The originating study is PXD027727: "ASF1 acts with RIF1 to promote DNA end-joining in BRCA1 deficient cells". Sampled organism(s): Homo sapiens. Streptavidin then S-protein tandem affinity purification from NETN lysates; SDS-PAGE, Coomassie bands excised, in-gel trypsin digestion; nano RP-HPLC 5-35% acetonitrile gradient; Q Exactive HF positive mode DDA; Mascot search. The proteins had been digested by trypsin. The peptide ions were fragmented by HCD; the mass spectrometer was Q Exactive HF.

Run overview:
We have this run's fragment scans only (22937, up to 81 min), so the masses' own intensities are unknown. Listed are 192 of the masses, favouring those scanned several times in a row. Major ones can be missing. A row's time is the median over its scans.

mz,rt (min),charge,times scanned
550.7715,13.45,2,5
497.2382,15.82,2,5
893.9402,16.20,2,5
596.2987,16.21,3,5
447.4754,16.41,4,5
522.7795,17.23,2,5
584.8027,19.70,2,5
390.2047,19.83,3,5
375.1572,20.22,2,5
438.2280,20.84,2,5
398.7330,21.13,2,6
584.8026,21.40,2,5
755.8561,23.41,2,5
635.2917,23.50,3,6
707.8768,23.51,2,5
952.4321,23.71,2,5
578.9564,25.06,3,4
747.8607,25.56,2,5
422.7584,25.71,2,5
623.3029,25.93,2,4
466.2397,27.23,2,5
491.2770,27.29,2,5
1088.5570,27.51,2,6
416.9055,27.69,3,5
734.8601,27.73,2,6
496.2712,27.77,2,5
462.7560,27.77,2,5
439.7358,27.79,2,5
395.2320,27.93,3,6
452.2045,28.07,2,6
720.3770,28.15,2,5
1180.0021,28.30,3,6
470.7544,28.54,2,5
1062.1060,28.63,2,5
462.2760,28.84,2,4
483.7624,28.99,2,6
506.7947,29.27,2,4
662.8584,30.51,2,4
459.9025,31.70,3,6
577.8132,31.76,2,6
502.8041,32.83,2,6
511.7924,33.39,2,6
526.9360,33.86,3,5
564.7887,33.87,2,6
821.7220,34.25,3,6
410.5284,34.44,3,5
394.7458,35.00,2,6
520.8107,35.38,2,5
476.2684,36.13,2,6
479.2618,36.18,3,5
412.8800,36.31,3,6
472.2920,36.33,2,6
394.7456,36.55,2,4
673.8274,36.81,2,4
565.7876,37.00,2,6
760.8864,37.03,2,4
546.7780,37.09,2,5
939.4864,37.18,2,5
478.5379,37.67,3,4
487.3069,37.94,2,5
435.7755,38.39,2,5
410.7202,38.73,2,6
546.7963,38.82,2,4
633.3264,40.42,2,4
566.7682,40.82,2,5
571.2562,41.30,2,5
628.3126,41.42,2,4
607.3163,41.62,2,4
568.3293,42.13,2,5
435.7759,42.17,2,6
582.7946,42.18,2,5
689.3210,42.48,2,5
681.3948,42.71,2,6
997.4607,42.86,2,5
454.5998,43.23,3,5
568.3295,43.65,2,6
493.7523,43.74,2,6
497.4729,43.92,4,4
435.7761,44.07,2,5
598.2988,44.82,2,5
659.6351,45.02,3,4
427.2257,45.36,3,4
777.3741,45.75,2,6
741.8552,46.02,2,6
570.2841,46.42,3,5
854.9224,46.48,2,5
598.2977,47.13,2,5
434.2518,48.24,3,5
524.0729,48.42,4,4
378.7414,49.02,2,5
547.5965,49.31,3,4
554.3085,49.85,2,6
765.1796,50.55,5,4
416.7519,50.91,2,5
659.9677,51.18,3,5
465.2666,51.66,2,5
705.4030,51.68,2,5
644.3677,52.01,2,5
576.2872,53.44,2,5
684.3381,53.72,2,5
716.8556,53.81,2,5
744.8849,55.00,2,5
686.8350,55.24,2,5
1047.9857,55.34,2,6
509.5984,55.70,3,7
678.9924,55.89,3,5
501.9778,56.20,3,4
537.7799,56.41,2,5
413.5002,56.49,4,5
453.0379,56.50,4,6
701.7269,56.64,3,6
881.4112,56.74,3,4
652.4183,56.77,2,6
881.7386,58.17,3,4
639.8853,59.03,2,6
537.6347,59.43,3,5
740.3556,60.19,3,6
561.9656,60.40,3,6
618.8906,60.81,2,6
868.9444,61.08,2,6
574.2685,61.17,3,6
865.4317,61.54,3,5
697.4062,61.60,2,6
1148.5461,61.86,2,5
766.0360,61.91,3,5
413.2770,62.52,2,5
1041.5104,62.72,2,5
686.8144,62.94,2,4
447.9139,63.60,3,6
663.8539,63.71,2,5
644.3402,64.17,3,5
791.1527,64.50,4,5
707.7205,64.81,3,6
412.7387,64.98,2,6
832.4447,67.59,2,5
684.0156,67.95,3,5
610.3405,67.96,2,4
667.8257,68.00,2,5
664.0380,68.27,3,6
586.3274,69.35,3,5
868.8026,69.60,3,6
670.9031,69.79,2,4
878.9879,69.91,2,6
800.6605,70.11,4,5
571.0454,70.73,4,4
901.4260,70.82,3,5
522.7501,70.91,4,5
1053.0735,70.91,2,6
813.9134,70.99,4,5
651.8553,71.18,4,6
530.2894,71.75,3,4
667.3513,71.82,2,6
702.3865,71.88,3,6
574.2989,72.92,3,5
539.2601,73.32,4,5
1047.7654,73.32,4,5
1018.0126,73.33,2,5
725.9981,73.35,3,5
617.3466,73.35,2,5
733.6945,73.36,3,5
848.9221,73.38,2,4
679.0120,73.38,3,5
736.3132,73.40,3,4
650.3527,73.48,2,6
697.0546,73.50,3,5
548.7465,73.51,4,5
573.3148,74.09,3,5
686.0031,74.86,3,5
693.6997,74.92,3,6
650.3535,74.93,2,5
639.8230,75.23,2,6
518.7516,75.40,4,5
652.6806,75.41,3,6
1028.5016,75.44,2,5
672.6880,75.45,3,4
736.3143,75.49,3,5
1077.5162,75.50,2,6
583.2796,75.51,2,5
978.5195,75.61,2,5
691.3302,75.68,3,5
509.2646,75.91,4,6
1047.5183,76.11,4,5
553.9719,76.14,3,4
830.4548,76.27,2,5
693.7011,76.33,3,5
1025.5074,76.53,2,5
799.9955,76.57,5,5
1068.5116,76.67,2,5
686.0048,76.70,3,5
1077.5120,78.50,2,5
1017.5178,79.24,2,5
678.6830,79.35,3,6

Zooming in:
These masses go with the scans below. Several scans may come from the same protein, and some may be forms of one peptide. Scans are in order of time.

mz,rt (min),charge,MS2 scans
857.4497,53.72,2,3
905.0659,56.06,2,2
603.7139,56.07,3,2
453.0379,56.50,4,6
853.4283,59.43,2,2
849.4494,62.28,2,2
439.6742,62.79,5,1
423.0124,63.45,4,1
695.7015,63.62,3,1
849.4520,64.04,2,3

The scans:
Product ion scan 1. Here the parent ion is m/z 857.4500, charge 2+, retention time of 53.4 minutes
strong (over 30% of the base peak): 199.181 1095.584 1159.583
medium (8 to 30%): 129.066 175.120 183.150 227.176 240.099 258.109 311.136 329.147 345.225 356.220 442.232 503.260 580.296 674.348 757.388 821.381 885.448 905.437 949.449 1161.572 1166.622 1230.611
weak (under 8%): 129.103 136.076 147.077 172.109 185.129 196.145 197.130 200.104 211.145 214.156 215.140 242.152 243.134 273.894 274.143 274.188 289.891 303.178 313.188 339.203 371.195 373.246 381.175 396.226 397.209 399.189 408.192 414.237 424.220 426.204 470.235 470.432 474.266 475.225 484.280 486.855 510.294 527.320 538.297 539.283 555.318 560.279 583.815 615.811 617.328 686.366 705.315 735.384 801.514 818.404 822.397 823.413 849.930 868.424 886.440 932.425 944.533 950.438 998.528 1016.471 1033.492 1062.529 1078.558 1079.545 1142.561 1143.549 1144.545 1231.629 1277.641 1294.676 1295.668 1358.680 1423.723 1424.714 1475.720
Interpreted peaks: 1095.584 is y10-CH4SO, 1159.583 is y10, 199.181 is a2, 227.176 is b2, 1166.622 is y11-CH4SO, 674.348 is y6, 580.296 is y10++, 311.136 is internal-EQA-H2O, 175.120 is y1, 885.448 is y8-CH4SO, 329.147 is internal-EQA, 949.449 is y8, 1230.611 is y11, 345.225 is y3, 821.381 is y7, 442.232 is internal-IEQA, 757.388 is y7-CH4SO, 356.220 is b3, 371.195 is internal-IEQ, 555.318 is b5, 474.266 is y4, 484.280 is b4, 339.203 is internal-PIQ, 998.528 is y9-CH4SO, 1062.529 is y9, 615.811 is y11++, 1295.668 is y12-CH4SO iso1, 1294.676 is y12-CH4SO, 1424.714 is y13-CH4SO iso1, 932.425 is y8-NH3, 1423.723 is y13-CH4SO, 274.188 is y2, 475.225 is y8++, 527.320 is a5, 583.815 is y11-CH4SO++, 1358.680 is y12, 1142.561 is y10-NH3, 617.328 is y5
Top candidate: LIEQAPIQM(+15.99)GE(+14.02)EAVR, highly likely, 85%; alternatively other, less likely, 15%
Source protein: Telomere-associated protein RIF1 (RIF1, Q5UIP0)

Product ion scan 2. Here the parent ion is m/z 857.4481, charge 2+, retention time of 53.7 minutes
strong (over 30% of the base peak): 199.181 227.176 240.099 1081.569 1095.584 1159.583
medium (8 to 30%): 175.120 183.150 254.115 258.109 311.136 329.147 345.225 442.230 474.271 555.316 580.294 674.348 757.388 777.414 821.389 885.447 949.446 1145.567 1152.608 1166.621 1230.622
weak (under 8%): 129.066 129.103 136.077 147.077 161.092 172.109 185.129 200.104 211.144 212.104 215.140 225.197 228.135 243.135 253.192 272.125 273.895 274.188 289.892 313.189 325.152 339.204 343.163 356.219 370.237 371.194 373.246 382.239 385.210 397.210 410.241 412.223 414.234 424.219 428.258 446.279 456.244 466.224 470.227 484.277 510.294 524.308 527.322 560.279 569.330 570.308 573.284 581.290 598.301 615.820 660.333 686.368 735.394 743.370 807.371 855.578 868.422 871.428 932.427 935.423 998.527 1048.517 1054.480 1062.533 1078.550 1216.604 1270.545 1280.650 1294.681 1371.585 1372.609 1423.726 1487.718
The same precursor as scan 1 and at about the same time. Shared peaks include that scan's y6, y7, y8, y9, y10, y10++, y11 and y11++.
Interpreted peaks: 1095.584 is y10-CH4SO, 1159.583 is y10, 199.181 is a2, 227.176 is b2, 1166.621 is y11-CH4SO, 674.348 is y6, 311.136 is internal-EQA-H2O, 580.294 is y10++, 175.120 is y1, 949.446 is y8, 885.447 is y8-CH4SO, 345.225 is y3, 1230.622 is y11, 329.147 is internal-EQA, 821.389 is y7, 757.388 is y7-CH4SO, 555.316 is b5, 474.271 is y4, 442.230 is internal-IEQA, 339.204 is internal-PIQ, 371.194 is internal-IEQ, 1423.726 is y13-CH4SO, 356.219 is b3, 1294.681 is y12-CH4SO, 274.188 is y2, 615.820 is y11++, 484.277 is b4, 998.527 is y9-CH4SO, 1062.533 is y9, 932.427 is y8-NH3, 410.241 is internal-QAPI, 1487.718 is y13, 466.224 is y8-H2O++, 527.322 is a5
Top candidate: LIEQAPIQM(+15.99)GE(+14.02)EAVR, highly likely, 85%; alternatively other, less likely, 15%
Source protein: Telomere-associated protein RIF1 (RIF1, Q5UIP0)

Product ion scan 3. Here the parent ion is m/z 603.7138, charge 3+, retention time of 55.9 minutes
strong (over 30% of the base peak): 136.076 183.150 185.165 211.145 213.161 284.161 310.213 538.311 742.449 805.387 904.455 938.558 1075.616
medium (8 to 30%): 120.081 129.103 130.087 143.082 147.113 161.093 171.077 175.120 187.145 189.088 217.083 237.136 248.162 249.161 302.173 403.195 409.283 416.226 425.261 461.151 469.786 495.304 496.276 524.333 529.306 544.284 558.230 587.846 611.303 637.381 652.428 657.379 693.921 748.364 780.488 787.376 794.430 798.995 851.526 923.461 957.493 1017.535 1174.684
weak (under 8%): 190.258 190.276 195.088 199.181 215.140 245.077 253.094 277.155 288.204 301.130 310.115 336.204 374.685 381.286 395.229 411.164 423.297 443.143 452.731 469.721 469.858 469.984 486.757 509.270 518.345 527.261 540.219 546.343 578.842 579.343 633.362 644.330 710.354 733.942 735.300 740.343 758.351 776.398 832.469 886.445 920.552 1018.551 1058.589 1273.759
Interpreted peaks: 185.165 is a2, 213.161 is b2, 938.558 is y8, 742.449 is y13++, 1075.616 is y9, 211.145 is internal-IP, 310.213 is internal-VIP, 183.150 is internal-IP-CO, 538.311 is y9++, 637.381 is y11++, 851.526 is y7, 587.846 is y10++, 1174.684 is y10, 175.120 is y1, 425.261 is y3, 693.921 is y12++, 495.304 is y13+++, 524.333 is y4, 409.283 is internal-PLVV, 780.488 is y6, 237.136 is internal-VH, 529.306 is y9-H2O++, 469.786 is y8++, 798.995 is y14++, 652.428 is y5, 733.942 is y13-NH3++, 546.343 is internal-PLVVH, 288.204 is y2, 920.552 is y8-H2O, 1058.589 is y9-NH3, 1273.759 is y11, 336.204 is internal-VVH, 423.297 is b4, 579.343 is y10-H2O++ iso1, 578.842 is y10-H2O++
Top candidate: LVIPLVVHSAQKVHLR, almost certain, 99%
Source protein: Telomere-associated protein RIF1 (RIF1, Q5UIP0)

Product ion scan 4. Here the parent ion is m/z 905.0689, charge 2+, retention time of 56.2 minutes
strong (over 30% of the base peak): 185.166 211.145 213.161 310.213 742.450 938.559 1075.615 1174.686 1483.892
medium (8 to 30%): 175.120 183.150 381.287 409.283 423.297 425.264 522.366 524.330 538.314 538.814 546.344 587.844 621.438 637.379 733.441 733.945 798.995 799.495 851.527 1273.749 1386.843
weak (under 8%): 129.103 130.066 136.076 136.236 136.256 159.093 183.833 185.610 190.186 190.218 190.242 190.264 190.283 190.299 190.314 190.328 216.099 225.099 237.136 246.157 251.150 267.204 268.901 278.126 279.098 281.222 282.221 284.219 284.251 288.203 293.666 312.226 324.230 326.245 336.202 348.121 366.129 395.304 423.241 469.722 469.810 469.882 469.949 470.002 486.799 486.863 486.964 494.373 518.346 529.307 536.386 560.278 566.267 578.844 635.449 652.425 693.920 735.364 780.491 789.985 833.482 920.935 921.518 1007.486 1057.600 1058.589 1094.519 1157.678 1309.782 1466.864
Same neutral mass as scan 3, at another charge and at about the same time. The peaks in common include that scan's y9++, y10, y10++, y11, y11++, y12++, y13++ and y14++.
Interpreted peaks: 742.450 is y13++, 1075.615 is y9, 213.161 is b2, 1483.892 is y13, 1174.686 is y10, 938.559 is y8, 310.213 is internal-VIP, 211.145 is internal-IP, 185.166 is a2, 799.495 is y14++ iso1, 851.527 is y7, 1273.749 is y11, 183.150 is internal-IP-CO, 425.264 is y3, 423.297 is b4, 798.995 is y14++, 409.283 is internal-PLVV, 175.120 is y1, 637.379 is y11++, 733.945 is y13-NH3++, 587.844 is y10++, 546.344 is internal-PLVVH, 538.814 is y9++ iso1, 538.314 is y9++, 524.330 is y4, 733.441 is y13-H2O++, 1386.843 is y12, 652.425 is y5, 780.491 is y6, 529.307 is y9-H2O++, 635.449 is b6, 326.245 is b3, 288.203 is y2, 1058.589 is y9-NH3, 395.304 is a4, 324.230 is internal-IPL, 536.386 is b5, 1466.864 is y13-NH3, 237.136 is internal-VH, 693.920 is y12++, 789.985 is y14-H2O++, 225.099 is internal-HS, 1057.600 is y9-H2O, 578.844 is y10-H2O++, 921.518 is y8-NH3, 251.150 is internal-HL, 336.202 is internal-VVH
Top candidate: LVIPLVVHSAQKVHLR, almost certain, 99%
Source protein: Telomere-associated protein RIF1 (RIF1, Q5UIP0)

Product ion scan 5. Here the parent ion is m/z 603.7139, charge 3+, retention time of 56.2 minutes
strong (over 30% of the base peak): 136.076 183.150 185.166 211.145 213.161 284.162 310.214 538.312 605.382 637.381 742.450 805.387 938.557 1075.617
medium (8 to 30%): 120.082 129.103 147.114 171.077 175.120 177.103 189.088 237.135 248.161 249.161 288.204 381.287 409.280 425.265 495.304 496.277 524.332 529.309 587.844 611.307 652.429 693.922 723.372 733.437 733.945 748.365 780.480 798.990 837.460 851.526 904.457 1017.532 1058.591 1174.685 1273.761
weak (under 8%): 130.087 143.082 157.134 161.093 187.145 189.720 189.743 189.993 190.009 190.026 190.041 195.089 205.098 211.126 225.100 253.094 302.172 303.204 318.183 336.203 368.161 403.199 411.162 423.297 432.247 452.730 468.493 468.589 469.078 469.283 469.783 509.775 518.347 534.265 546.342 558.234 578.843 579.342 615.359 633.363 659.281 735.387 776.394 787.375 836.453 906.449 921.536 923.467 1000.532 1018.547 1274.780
Same precursor as scan 3 and at about the same time. The peaks in common include that scan's y10, y10++, y11, y11++, y12++, y13++, y13+++ and y14++.
Interpreted peaks: 185.166 is a2, 213.161 is b2, 938.557 is y8, 742.450 is y13++, 1075.617 is y9, 211.145 is internal-IP, 310.214 is internal-VIP, 637.381 is y11++, 183.150 is internal-IP-CO, 538.312 is y9++, 1174.685 is y10, 587.844 is y10++, 851.526 is y7, 175.120 is y1, 693.922 is y12++, 425.265 is y3, 495.304 is y13+++, 524.332 is y4, 237.135 is internal-VH, 798.990 is y14++, 409.280 is internal-PLVV, 780.480 is y6, 733.945 is y13-H2O++ iso1, 652.429 is y5, 529.309 is y9-H2O++, 1273.761 is y11, 733.437 is y13-H2O++, 1058.591 is y9-NH3, 288.204 is y2, 546.342 is internal-PLVVH, 921.536 is y8-NH3, 423.297 is b4, 225.100 is internal-HS, 469.783 is y8++, 336.203 is internal-VVH, 578.843 is y10-H2O++
Top candidate: LVIPLVVHSAQKVHLR, almost certain, 99%
Source protein: Telomere-associated protein RIF1 (RIF1, Q5UIP0)

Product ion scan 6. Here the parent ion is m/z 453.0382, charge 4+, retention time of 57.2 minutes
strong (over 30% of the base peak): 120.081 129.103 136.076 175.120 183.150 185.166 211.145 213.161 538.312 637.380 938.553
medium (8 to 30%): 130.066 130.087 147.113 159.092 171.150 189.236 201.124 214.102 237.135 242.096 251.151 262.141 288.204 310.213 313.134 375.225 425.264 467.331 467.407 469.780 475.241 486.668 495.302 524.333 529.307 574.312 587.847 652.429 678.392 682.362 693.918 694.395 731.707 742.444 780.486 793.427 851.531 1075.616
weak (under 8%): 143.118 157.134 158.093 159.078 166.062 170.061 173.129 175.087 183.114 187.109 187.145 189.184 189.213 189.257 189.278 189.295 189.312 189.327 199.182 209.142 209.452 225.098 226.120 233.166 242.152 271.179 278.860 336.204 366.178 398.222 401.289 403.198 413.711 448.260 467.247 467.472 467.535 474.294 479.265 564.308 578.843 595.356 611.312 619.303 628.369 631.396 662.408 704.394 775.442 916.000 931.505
The same neutral mass as scan 4, in a different charge state. The peaks in common include scan 4's y7, y8, y9, y9++, y10++, y11++, y12++ and y13++.
Interpreted peaks: 185.166 is a2, 175.120 is y1, 183.150 is internal-IP-CO, 213.161 is b2, 538.312 is y9++, 938.553 is y8, 211.145 is internal-IP, 637.380 is y11++, 587.847 is y10++, 425.264 is y3, 693.918 is y12++, 524.333 is y4, 310.213 is internal-VIP, 1075.616 is y9, 742.444 is y13++, 251.151 is internal-HL, 288.204 is y2, 652.429 is y5, 851.531 is y7, 529.307 is y9-H2O++, 780.486 is y6, 237.135 is internal-VH, 495.302 is y13+++, 469.780 is y8++, 158.093 is y1-NH3, 336.204 is internal-VVH, 628.369 is y11-H2O++, 578.843 is y10-H2O++, 159.078 is internal-SA, 225.098 is internal-HS, 209.142 is internal-VH-CO, 271.179 is y2-NH3
Top candidate: LVIPLVVHSAQKVHLR, almost certain, 99%
Source protein: Telomere-associated protein RIF1 (RIF1, Q5UIP0)

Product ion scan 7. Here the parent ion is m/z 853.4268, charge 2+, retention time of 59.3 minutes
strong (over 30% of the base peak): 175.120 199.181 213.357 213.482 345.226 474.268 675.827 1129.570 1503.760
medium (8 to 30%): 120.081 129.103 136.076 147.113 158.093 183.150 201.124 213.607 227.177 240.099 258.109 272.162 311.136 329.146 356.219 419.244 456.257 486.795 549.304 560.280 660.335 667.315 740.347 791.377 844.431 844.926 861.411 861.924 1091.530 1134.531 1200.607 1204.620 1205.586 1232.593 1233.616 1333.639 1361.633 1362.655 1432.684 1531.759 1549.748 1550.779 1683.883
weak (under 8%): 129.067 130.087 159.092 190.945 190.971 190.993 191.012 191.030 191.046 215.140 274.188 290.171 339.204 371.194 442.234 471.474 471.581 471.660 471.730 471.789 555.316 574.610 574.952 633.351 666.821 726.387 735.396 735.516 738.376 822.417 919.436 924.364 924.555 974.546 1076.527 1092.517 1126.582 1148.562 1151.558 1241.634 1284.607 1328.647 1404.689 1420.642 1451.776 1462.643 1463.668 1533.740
Compared with scan 2, the neutral mass is about 8.04 Da lighter. Recurring here: scan 2's b2, y1, y2, y3 and y4.
Interpreted peaks: 175.120 is y1, 1129.570 is y10, 199.181 is a2, 345.226 is y3, 1503.760 is a14, 474.268 is y4, 844.926 is p-NH3++, 227.177 is b2, 1361.633 is b12, 1232.593 is b11, 1531.759 is b14, 844.431 is p-H2O++, 660.335 is y6, 791.377 is y7, 1432.684 is b13, 1200.607 is y11, 158.093 is y1-NH3, 456.257 is y4-H2O, 740.347 is y13++, 560.280 is b5-NH3, 274.188 is y2, 339.204 is internal-PIQ, 919.436 is y8, 1328.647 is y12, 1462.643 is y13-NH3, 1404.689 is a13
Top candidate: LIEQAPIQMGEEAVR, carrying a sodium ion in place of a proton (+21.982 Da) at an undetermined site, highly likely, 90%
Source protein: Telomere-associated protein RIF1 (RIF1, Q5UIP0)

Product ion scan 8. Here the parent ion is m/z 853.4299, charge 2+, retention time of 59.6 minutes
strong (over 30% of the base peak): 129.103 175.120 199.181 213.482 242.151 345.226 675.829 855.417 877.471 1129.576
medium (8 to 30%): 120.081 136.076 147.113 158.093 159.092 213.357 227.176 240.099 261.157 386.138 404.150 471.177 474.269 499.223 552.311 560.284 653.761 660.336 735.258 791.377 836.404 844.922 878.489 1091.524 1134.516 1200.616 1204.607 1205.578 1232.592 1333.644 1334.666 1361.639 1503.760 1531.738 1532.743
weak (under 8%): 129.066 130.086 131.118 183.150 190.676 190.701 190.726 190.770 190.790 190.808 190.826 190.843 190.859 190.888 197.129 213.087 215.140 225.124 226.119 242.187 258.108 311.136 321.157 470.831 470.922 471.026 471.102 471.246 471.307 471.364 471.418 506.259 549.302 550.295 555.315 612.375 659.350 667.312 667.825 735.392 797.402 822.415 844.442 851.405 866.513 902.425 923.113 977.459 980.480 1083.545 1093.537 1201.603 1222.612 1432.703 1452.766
The same precursor as scan 7 and at about the same time. The peaks in common include scan 7's b14, y1, y3, y4, y6, y7, y10 and y11.
Interpreted peaks: 175.120 is y1, 1129.576 is y10, 345.226 is y3, 199.181 is a2, 844.922 is p-NH3++, 1503.760 is a14, 474.269 is y4, 1232.592 is b11, 660.336 is y6, 227.176 is b2, 1361.639 is b12, 1532.743 is b14 iso1, 1333.644 is a12, 1531.738 is b14, 791.377 is y7, 1200.616 is y11, 158.093 is y1-NH3, 1204.607 is a11, 1432.703 is b13, 844.442 is p-H2O++, 506.259 is b4
Top candidate: LIEQAPIQMGEEAVR + a sodium ion in place of a proton (+21.982 Da) (site open), highly likely, 90%
Source protein: Telomere-associated protein RIF1 (RIF1, Q5UIP0)

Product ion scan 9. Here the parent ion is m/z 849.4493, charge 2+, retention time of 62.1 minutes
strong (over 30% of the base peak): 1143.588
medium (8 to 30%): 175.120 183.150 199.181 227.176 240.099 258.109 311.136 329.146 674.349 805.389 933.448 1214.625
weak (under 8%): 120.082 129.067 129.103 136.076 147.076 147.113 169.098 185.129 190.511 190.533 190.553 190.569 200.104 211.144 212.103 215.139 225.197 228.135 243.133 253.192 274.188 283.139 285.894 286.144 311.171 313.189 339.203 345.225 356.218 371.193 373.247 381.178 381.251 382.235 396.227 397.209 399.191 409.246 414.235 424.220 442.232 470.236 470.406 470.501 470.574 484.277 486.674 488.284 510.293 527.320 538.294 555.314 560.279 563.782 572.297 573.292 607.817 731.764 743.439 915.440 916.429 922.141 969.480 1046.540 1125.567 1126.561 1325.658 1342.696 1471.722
Against scan 2, the neutral mass is about 16.00 Da lighter. The peaks in common include scan 2's b2, b3, b4, b5, y1, y2, y3 and y6. Shifted by that mass, divided by the ion's charge: scan 2's y7 to 805.389, y8 to 933.448, y9 to 1046.540, y10 to 1143.588, y10++ to 572.297.
Interpreted peaks: 1143.588 is y10, 199.181 is a2, 1214.625 is y11, 240.099 is internal-EQ-H2O, 933.448 is y8, 227.176 is b2, 674.349 is y6, 805.389 is y7, 311.136 is internal-EQA-H2O, 258.109 is internal-EQ, 329.146 is internal-EQA, 175.120 is y1, 183.150 is internal-PI-CO, 339.203 is internal-PIQ, 488.284 is y4, 442.232 is internal-IEQA, 1471.722 is y13, 371.193 is internal-IEQ, 1046.540 is y9, 356.218 is b3, 916.429 is y8-NH3, 1342.696 is y12, 555.314 is b5, 200.104 is internal-QA, 243.133 is internal-IE, 572.297 is y10++, 211.144 is internal-PI, 1126.561 is y10-NH3, 484.277 is b4, 1325.658 is y12-NH3, 345.225 is y3, 915.440 is y8-H2O, 274.188 is y2, 527.320 is a5, 169.098 is internal-AP, 607.817 is y11++, 215.139 is internal-IE-CO, 1125.567 is y10-H2O, 538.294 is b5-NH3, 563.782 is y10-NH3++
Top candidate: LIEQAPIQMGEE(+14.02)AVR, highly likely, 85%; alternatively other, less likely, 15%
Source protein: Telomere-associated protein RIF1 (RIF1, Q5UIP0)

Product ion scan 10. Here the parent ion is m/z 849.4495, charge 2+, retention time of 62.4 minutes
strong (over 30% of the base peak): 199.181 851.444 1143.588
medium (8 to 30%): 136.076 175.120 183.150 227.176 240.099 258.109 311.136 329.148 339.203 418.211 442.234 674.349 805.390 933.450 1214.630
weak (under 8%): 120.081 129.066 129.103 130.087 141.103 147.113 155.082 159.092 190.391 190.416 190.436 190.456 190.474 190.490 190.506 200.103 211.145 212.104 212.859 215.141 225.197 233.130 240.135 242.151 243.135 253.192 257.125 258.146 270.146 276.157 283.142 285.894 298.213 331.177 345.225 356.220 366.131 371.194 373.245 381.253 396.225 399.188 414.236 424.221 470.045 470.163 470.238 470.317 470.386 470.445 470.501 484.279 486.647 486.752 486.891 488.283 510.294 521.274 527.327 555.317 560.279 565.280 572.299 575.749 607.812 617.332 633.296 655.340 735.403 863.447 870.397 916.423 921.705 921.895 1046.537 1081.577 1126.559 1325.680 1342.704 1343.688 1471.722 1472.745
Same precursor as scan 9 and at about the same time. Shared peaks include that scan's y7, y8, y9, y10, y10++, y11, y11++ and y13.
Interpreted peaks: 1143.588 is y10, 199.181 is a2, 1214.630 is y11, 227.176 is b2, 240.099 is internal-EQ-H2O, 933.450 is y8, 674.349 is y6, 805.390 is y7, 175.120 is y1, 311.136 is internal-EQA-H2O, 258.109 is internal-EQ, 183.150 is internal-PI-CO, 329.148 is internal-EQA, 339.203 is internal-PIQ, 442.234 is internal-IEQA, 1046.537 is y9, 488.283 is y4, 555.317 is b5, 572.299 is y10++, 371.194 is internal-IEQ, 243.135 is internal-IE, 916.423 is y8-NH3, 1471.722 is y13, 356.220 is b3, 200.103 is internal-QA, 211.145 is internal-PI, 1126.559 is y10-NH3, 484.279 is b4, 345.225 is y3, 215.141 is internal-IE-CO, 242.151 is internal-IQ, 1081.577 is b10, 607.812 is y11++, 617.332 is y5
Top candidate: LIEQAPIQMGEE(+14.02)AVR, highly likely, 85%; alternatively other, less likely, 15%
Source protein: Telomere-associated protein RIF1 (RIF1, Q5UIP0)

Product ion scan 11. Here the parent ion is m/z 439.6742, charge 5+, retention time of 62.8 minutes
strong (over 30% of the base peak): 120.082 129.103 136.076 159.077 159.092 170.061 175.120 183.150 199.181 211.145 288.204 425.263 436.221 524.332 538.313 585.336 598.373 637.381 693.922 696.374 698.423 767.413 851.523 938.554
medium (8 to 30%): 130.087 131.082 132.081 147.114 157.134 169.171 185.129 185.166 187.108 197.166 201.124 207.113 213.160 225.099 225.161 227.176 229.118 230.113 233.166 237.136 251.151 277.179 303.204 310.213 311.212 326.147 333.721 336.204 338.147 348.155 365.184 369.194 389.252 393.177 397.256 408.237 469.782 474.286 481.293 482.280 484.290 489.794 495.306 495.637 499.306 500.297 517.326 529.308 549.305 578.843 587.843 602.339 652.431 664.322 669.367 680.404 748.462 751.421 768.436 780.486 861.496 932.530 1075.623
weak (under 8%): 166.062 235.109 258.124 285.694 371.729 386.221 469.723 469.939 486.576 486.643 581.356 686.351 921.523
Compared with scan 6, this peptide measures about 385.21 Da heavier. Shared peaks include that scan's y8, y8++, y9, y9++, y10++, y11++, y12++ and y13+++. Moved by the same mass: scan 6's b2 to 598.373 (b5 here).
Interpreted peaks: 938.554 is y8, 538.313 is y9++, 598.373 is b5, 175.120 is y1, 425.263 is y3, 637.381 is y11++, 524.332 is y4, 693.922 is y12++, 851.523 is y7, 288.204 is y2, 159.092 is imm W, 499.306 is b4, 587.843 is y10++, 310.213 is internal-VIP, 529.308 is y9-H2O++, 652.431 is y5, 469.782 is y8++, 482.280 is b4-NH3, 495.637 is y13+++ iso1, 495.306 is y13+++, 780.486 is y6, 336.204 is internal-VVH, 1075.623 is y9, 481.293 is b4-H2O, 369.194 is b3-NH3, 578.843 is y10-H2O++, 408.237 is y3-NH3, 921.523 is y8-NH3, 258.124 is b2, 386.221 is b3
Top candidate: WAKLVIPLVVHSAQKVHLR, almost certain, 99%
Source protein: Telomere-associated protein RIF1 (RIF1, Q5UIP0)

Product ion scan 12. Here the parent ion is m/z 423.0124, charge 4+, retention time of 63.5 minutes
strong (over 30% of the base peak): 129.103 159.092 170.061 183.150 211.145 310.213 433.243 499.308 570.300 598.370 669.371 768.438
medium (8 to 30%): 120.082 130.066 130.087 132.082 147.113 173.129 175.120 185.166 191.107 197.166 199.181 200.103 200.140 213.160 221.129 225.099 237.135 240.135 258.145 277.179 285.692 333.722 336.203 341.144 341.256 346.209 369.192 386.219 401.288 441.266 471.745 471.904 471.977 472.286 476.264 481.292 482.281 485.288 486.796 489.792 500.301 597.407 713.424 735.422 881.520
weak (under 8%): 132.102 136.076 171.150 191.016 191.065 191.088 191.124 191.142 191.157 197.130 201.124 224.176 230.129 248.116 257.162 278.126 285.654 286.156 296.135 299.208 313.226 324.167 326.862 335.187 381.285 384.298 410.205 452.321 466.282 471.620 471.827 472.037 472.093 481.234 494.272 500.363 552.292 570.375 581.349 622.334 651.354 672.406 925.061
Relative to scan 11, the neutral mass is about 505.31 Da lighter. The peaks in common include that scan's b3, b4 and b5. Shifted by that mass, divided by the ion's charge: scan 11's y5 to 147.113 (y1 here), y7 to 346.209 (y3 here), y8 to 433.243 (y4 here), y9 to 570.300 (y5 here), y9++ to 285.654 (y5++ here).
Interpreted peaks: 129.103 is y1-H2O, 768.438 is y7, 598.370 is b5, 570.300 is y5, 159.092 is imm W, 669.371 is y6, 310.213 is internal-VIP, 433.243 is y4, 499.308 is b4, 369.192 is b3-NH3, 147.113 is y1, 489.792 is y9++, 130.087 is y1-NH3, 881.520 is y8, 481.292 is b4-H2O, 386.219 is b3, 336.203 is internal-VVH, 258.145 is y2-NH3, 472.286 is b13+++, 346.209 is y3, 482.281 is b4-NH3, 441.266 is y8++, 341.256 is internal-KLV, 651.354 is y6-H2O, 257.162 is y2-H2O, 552.292 is y5-H2O, 335.187 is y6++, 324.167 is internal-VHS, 296.135 is internal-HSA, 672.406 is b12++, 278.126 is internal-HSA-H2O, 326.862 is y9+++, 581.349 is b5-NH3, 285.654 is y5++, 570.375 is a5, 313.226 is internal-AKL, 230.129 is a2
Top candidate: WAKLVIPLVVHSAQK, almost certain, 99%
Source protein: Telomere-associated protein RIF1 (RIF1, Q5UIP0)

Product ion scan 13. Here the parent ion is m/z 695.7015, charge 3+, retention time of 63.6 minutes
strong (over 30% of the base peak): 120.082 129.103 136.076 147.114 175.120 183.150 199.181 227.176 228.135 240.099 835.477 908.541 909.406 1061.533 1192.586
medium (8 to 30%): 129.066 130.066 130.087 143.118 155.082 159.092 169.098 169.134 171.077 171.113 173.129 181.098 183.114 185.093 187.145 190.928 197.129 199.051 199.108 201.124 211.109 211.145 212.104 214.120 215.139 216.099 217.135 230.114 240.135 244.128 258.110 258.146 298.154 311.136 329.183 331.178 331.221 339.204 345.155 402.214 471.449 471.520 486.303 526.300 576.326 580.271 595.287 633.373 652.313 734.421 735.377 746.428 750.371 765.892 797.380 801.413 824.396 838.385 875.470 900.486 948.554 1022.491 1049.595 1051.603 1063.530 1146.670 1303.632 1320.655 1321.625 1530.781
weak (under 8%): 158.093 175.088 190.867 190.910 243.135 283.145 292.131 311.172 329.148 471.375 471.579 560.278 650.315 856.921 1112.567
Against scan 1, the neutral mass is about 371.20 Da heavier. Shared peaks include that scan's b2. Moved by the same mass, divided by the ion's charge: that scan's y7 to 1192.586 (y10 here), y8 to 1320.655 (y11 here), y10 to 1530.781 (y13 here), y10++ to 765.892 (y13++ here), y11++ to 801.413 (y14++ here).
Interpreted peaks: 199.181 is a2, 129.103 is y1-H2O, 227.176 is b2, 1061.533 is y9, 1192.586 is y10, 147.114 is y1, 339.204 is internal-PIQ, 765.892 is y13++, 402.214 is y3-H2O, 130.087 is y1-NH3, 1320.655 is y11, 159.092 is imm W, 311.136 is internal-EQA-H2O, 652.313 is y11-NH3++, 201.124 is y2-NH3, 875.470 is y7, 801.413 is y14++, 1303.632 is y11-NH3, 746.428 is y6, 576.326 is y4, 1530.781 is y13, 856.921 is y15-NH3++, 329.148 is internal-EQA
Top candidate: LIEQAPIQMGEEAVRW(+15.99)AK, more likely than not, 75%; alternatively other, less likely, 25%
Source protein: Telomere-associated protein RIF1 (RIF1, Q5UIP0), if the peptide is right

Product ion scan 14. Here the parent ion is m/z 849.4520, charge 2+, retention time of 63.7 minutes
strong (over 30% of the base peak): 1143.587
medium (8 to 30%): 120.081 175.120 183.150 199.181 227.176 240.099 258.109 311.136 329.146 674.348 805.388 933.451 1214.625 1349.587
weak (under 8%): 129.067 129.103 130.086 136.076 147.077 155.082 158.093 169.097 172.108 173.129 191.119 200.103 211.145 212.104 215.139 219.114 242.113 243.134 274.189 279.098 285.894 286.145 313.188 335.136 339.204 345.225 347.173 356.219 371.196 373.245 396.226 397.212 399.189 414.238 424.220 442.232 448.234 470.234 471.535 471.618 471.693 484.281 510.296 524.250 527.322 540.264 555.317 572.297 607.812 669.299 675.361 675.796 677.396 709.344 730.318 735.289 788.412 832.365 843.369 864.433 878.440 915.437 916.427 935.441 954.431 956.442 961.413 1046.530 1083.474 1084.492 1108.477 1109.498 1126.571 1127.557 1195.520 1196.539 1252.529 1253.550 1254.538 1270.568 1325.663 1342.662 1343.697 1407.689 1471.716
Interpreted peaks: 1143.587 is y10, 199.181 is a2, 1214.625 is y11, 227.176 is b2, 240.099 is internal-EQ-H2O, 933.451 is y8, 805.388 is y7, 674.348 is y6, 175.120 is y1, 258.109 is internal-EQ, 311.136 is internal-EQA-H2O, 183.150 is internal-PI-CO, 329.146 is internal-EQA, 1471.716 is y13, 339.204 is internal-PIQ, 442.232 is internal-IEQA, 356.219 is b3, 371.196 is internal-IEQ, 345.225 is y3, 572.297 is y10++, 1046.530 is y9, 916.427 is y8-NH3, 243.134 is internal-IE, 555.317 is b5, 200.103 is internal-QA, 484.281 is b4, 1126.571 is y10-NH3, 211.145 is internal-PI, 1325.663 is y12-NH3, 169.097 is internal-AP, 527.322 is a5, 607.812 is y11++, 215.139 is internal-IE-CO, 274.189 is y2, 1407.689 is b13-NH3, 915.437 is y8-H2O, 172.108 is internal-QA-CO, 158.093 is y1-NH3
Top candidate: LIEQAPIQMGE(+14.02)EAVR, about even, 45%; alternatively LIEQAPIQMGEE(+14.02)AVR, about even, 45%
The peaks do not settle the modification site.
Source protein: Telomere-associated protein RIF1 (RIF1, Q5UIP0)

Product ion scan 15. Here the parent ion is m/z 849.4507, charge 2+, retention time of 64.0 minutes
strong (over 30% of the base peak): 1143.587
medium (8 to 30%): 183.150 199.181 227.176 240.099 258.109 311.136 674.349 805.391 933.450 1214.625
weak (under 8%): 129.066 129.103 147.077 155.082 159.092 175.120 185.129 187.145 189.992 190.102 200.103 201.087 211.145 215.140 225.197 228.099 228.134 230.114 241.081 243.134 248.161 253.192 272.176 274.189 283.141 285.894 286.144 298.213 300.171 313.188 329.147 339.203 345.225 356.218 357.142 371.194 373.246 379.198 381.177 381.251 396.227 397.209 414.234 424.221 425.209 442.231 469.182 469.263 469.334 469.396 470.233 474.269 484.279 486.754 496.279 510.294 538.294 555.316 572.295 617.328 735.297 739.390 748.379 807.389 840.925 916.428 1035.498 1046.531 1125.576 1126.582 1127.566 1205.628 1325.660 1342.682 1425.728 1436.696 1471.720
The same precursor as scan 10, but 2 min later. A modification may sit on another residue here, which would move the fragments between the two sites. The peaks in common include scan 10's y6, y7, y8, y9, y10, y10++, y11 and y13.
Interpreted peaks: 1143.587 is y10, 199.181 is a2, 1214.625 is y11, 805.391 is y7, 933.450 is y8, 240.099 is internal-EQ-H2O, 227.176 is b2, 674.349 is y6, 311.136 is internal-EQA-H2O, 258.109 is internal-EQ, 183.150 is internal-PI-CO, 329.147 is internal-EQA, 175.120 is y1, 339.203 is internal-PIQ, 1471.720 is y13, 442.231 is internal-IEQA, 371.194 is internal-IEQ, 345.225 is y3, 555.316 is b5, 1046.531 is y9, 1342.682 is y12, 356.218 is b3, 916.428 is y8-NH3, 572.295 is y10++, 484.279 is b4, 243.134 is internal-IE, 211.145 is internal-PI, 200.103 is internal-QA, 474.269 is y4, 1325.660 is y12-NH3, 215.140 is internal-IE-CO, 230.114 is internal-EQ-CO, 617.328 is y5, 1125.576 is y10-H2O, 538.294 is b5-NH3, 274.189 is y2, 201.087 is internal-GE(+14.02)
Top candidate: LIEQAPIQMGE(+14.02)EAVR, highly likely, 85%; alternatively other, less likely, 15%
Source protein: Telomere-associated protein RIF1 (RIF1, Q5UIP0)

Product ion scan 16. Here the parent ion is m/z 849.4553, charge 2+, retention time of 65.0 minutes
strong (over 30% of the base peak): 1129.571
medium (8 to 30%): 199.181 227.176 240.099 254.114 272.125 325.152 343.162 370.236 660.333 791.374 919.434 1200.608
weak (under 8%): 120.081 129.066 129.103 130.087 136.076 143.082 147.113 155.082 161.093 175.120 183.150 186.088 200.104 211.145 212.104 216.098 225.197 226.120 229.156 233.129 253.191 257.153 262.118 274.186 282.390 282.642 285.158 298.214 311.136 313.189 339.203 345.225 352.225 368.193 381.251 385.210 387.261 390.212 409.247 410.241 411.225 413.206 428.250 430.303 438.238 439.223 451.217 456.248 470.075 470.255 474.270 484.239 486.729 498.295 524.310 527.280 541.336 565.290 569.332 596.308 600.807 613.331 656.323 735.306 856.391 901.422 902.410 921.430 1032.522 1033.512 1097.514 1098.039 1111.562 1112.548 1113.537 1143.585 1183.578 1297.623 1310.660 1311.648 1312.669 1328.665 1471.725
Same precursor as scan 15. A modification may sit on another residue here, which would move the fragments between the two sites. The peaks in common include scan 15's b2, y1, y2, y3, y4 and y13.
Interpreted peaks: 1129.571 is y10, 1200.608 is y11, 199.181 is a2, 254.114 is internal-E(+14.02)Q-H2O, 660.333 is y6, 272.125 is internal-E(+14.02)Q, 227.176 is b2, 919.434 is y8, 791.374 is y7, 325.152 is internal-E(+14.02)QA-H2O, 343.162 is internal-E(+14.02)QA, 370.236 is b3, 175.120 is y1, 1328.665 is y12, 474.270 is y4, 456.248 is internal-IE(+14.02)QA, 183.150 is internal-PI-CO, 339.203 is internal-PIQ, 565.290 is y10++, 345.225 is y3, 1311.648 is y12-NH3, 1471.725 is y13, 569.332 is b5, 1032.522 is y9, 902.410 is y8-NH3, 200.104 is internal-QA, 385.210 is internal-IE(+14.02)Q, 1112.548 is y10-NH3, 211.145 is internal-PI, 498.295 is b4, 600.807 is y11++, 257.153 is internal-IE(+14.02), 410.241 is internal-QAPI, 541.336 is a5, 1111.562 is y10-H2O, 229.156 is internal-IE(+14.02)-CO, 1310.660 is y12-H2O, 274.186 is y2, 901.422 is y8-H2O, 352.225 is b3-H2O, 1183.578 is y11-NH3, 451.217 is y8-H2O++, 656.323 is y12-NH3++
Top candidate: LIE(+14.02)QAPIQMGEEAVR, highly likely, 90%
Source protein: Telomere-associated protein RIF1 (RIF1, Q5UIP0)

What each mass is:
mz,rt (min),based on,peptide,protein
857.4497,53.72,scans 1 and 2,LIEQAPIQM(+15.99)GE(+14.02)EAVR,RIF1
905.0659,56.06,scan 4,LVIPLVVHSAQKVHLR,RIF1
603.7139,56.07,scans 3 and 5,LVIPLVVHSAQKVHLR,RIF1
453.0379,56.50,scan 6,LVIPLVVHSAQKVHLR,RIF1
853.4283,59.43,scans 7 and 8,"LIEQAPIQMGEEAVR plus a sodium ion in place of a proton (+21.982 Da), site not determined",RIF1
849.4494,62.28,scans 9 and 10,LIEQAPIQMGEE(+14.02)AVR,RIF1
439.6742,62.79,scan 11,WAKLVIPLVVHSAQKVHLR,RIF1
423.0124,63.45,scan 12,WAKLVIPLVVHSAQK,RIF1
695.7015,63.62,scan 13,LIEQAPIQMGEEAVRW(+15.99)AK (uncertain),"RIF1, if the peptide is right"
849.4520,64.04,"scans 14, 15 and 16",LIE(+14.02)QAPIQMGEEAVR,RIF1

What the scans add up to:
- Scans 1, 2, 3, 4, 5, 6, 7, 8, 9, 10, 11, 12, 14, 15 and 16: 4 peptides of Telomere-associated protein RIF1 (RIF1, Q5UIP0). These scans cover residues 169-202 of its 2472 residues. Scan 13 may belong here too.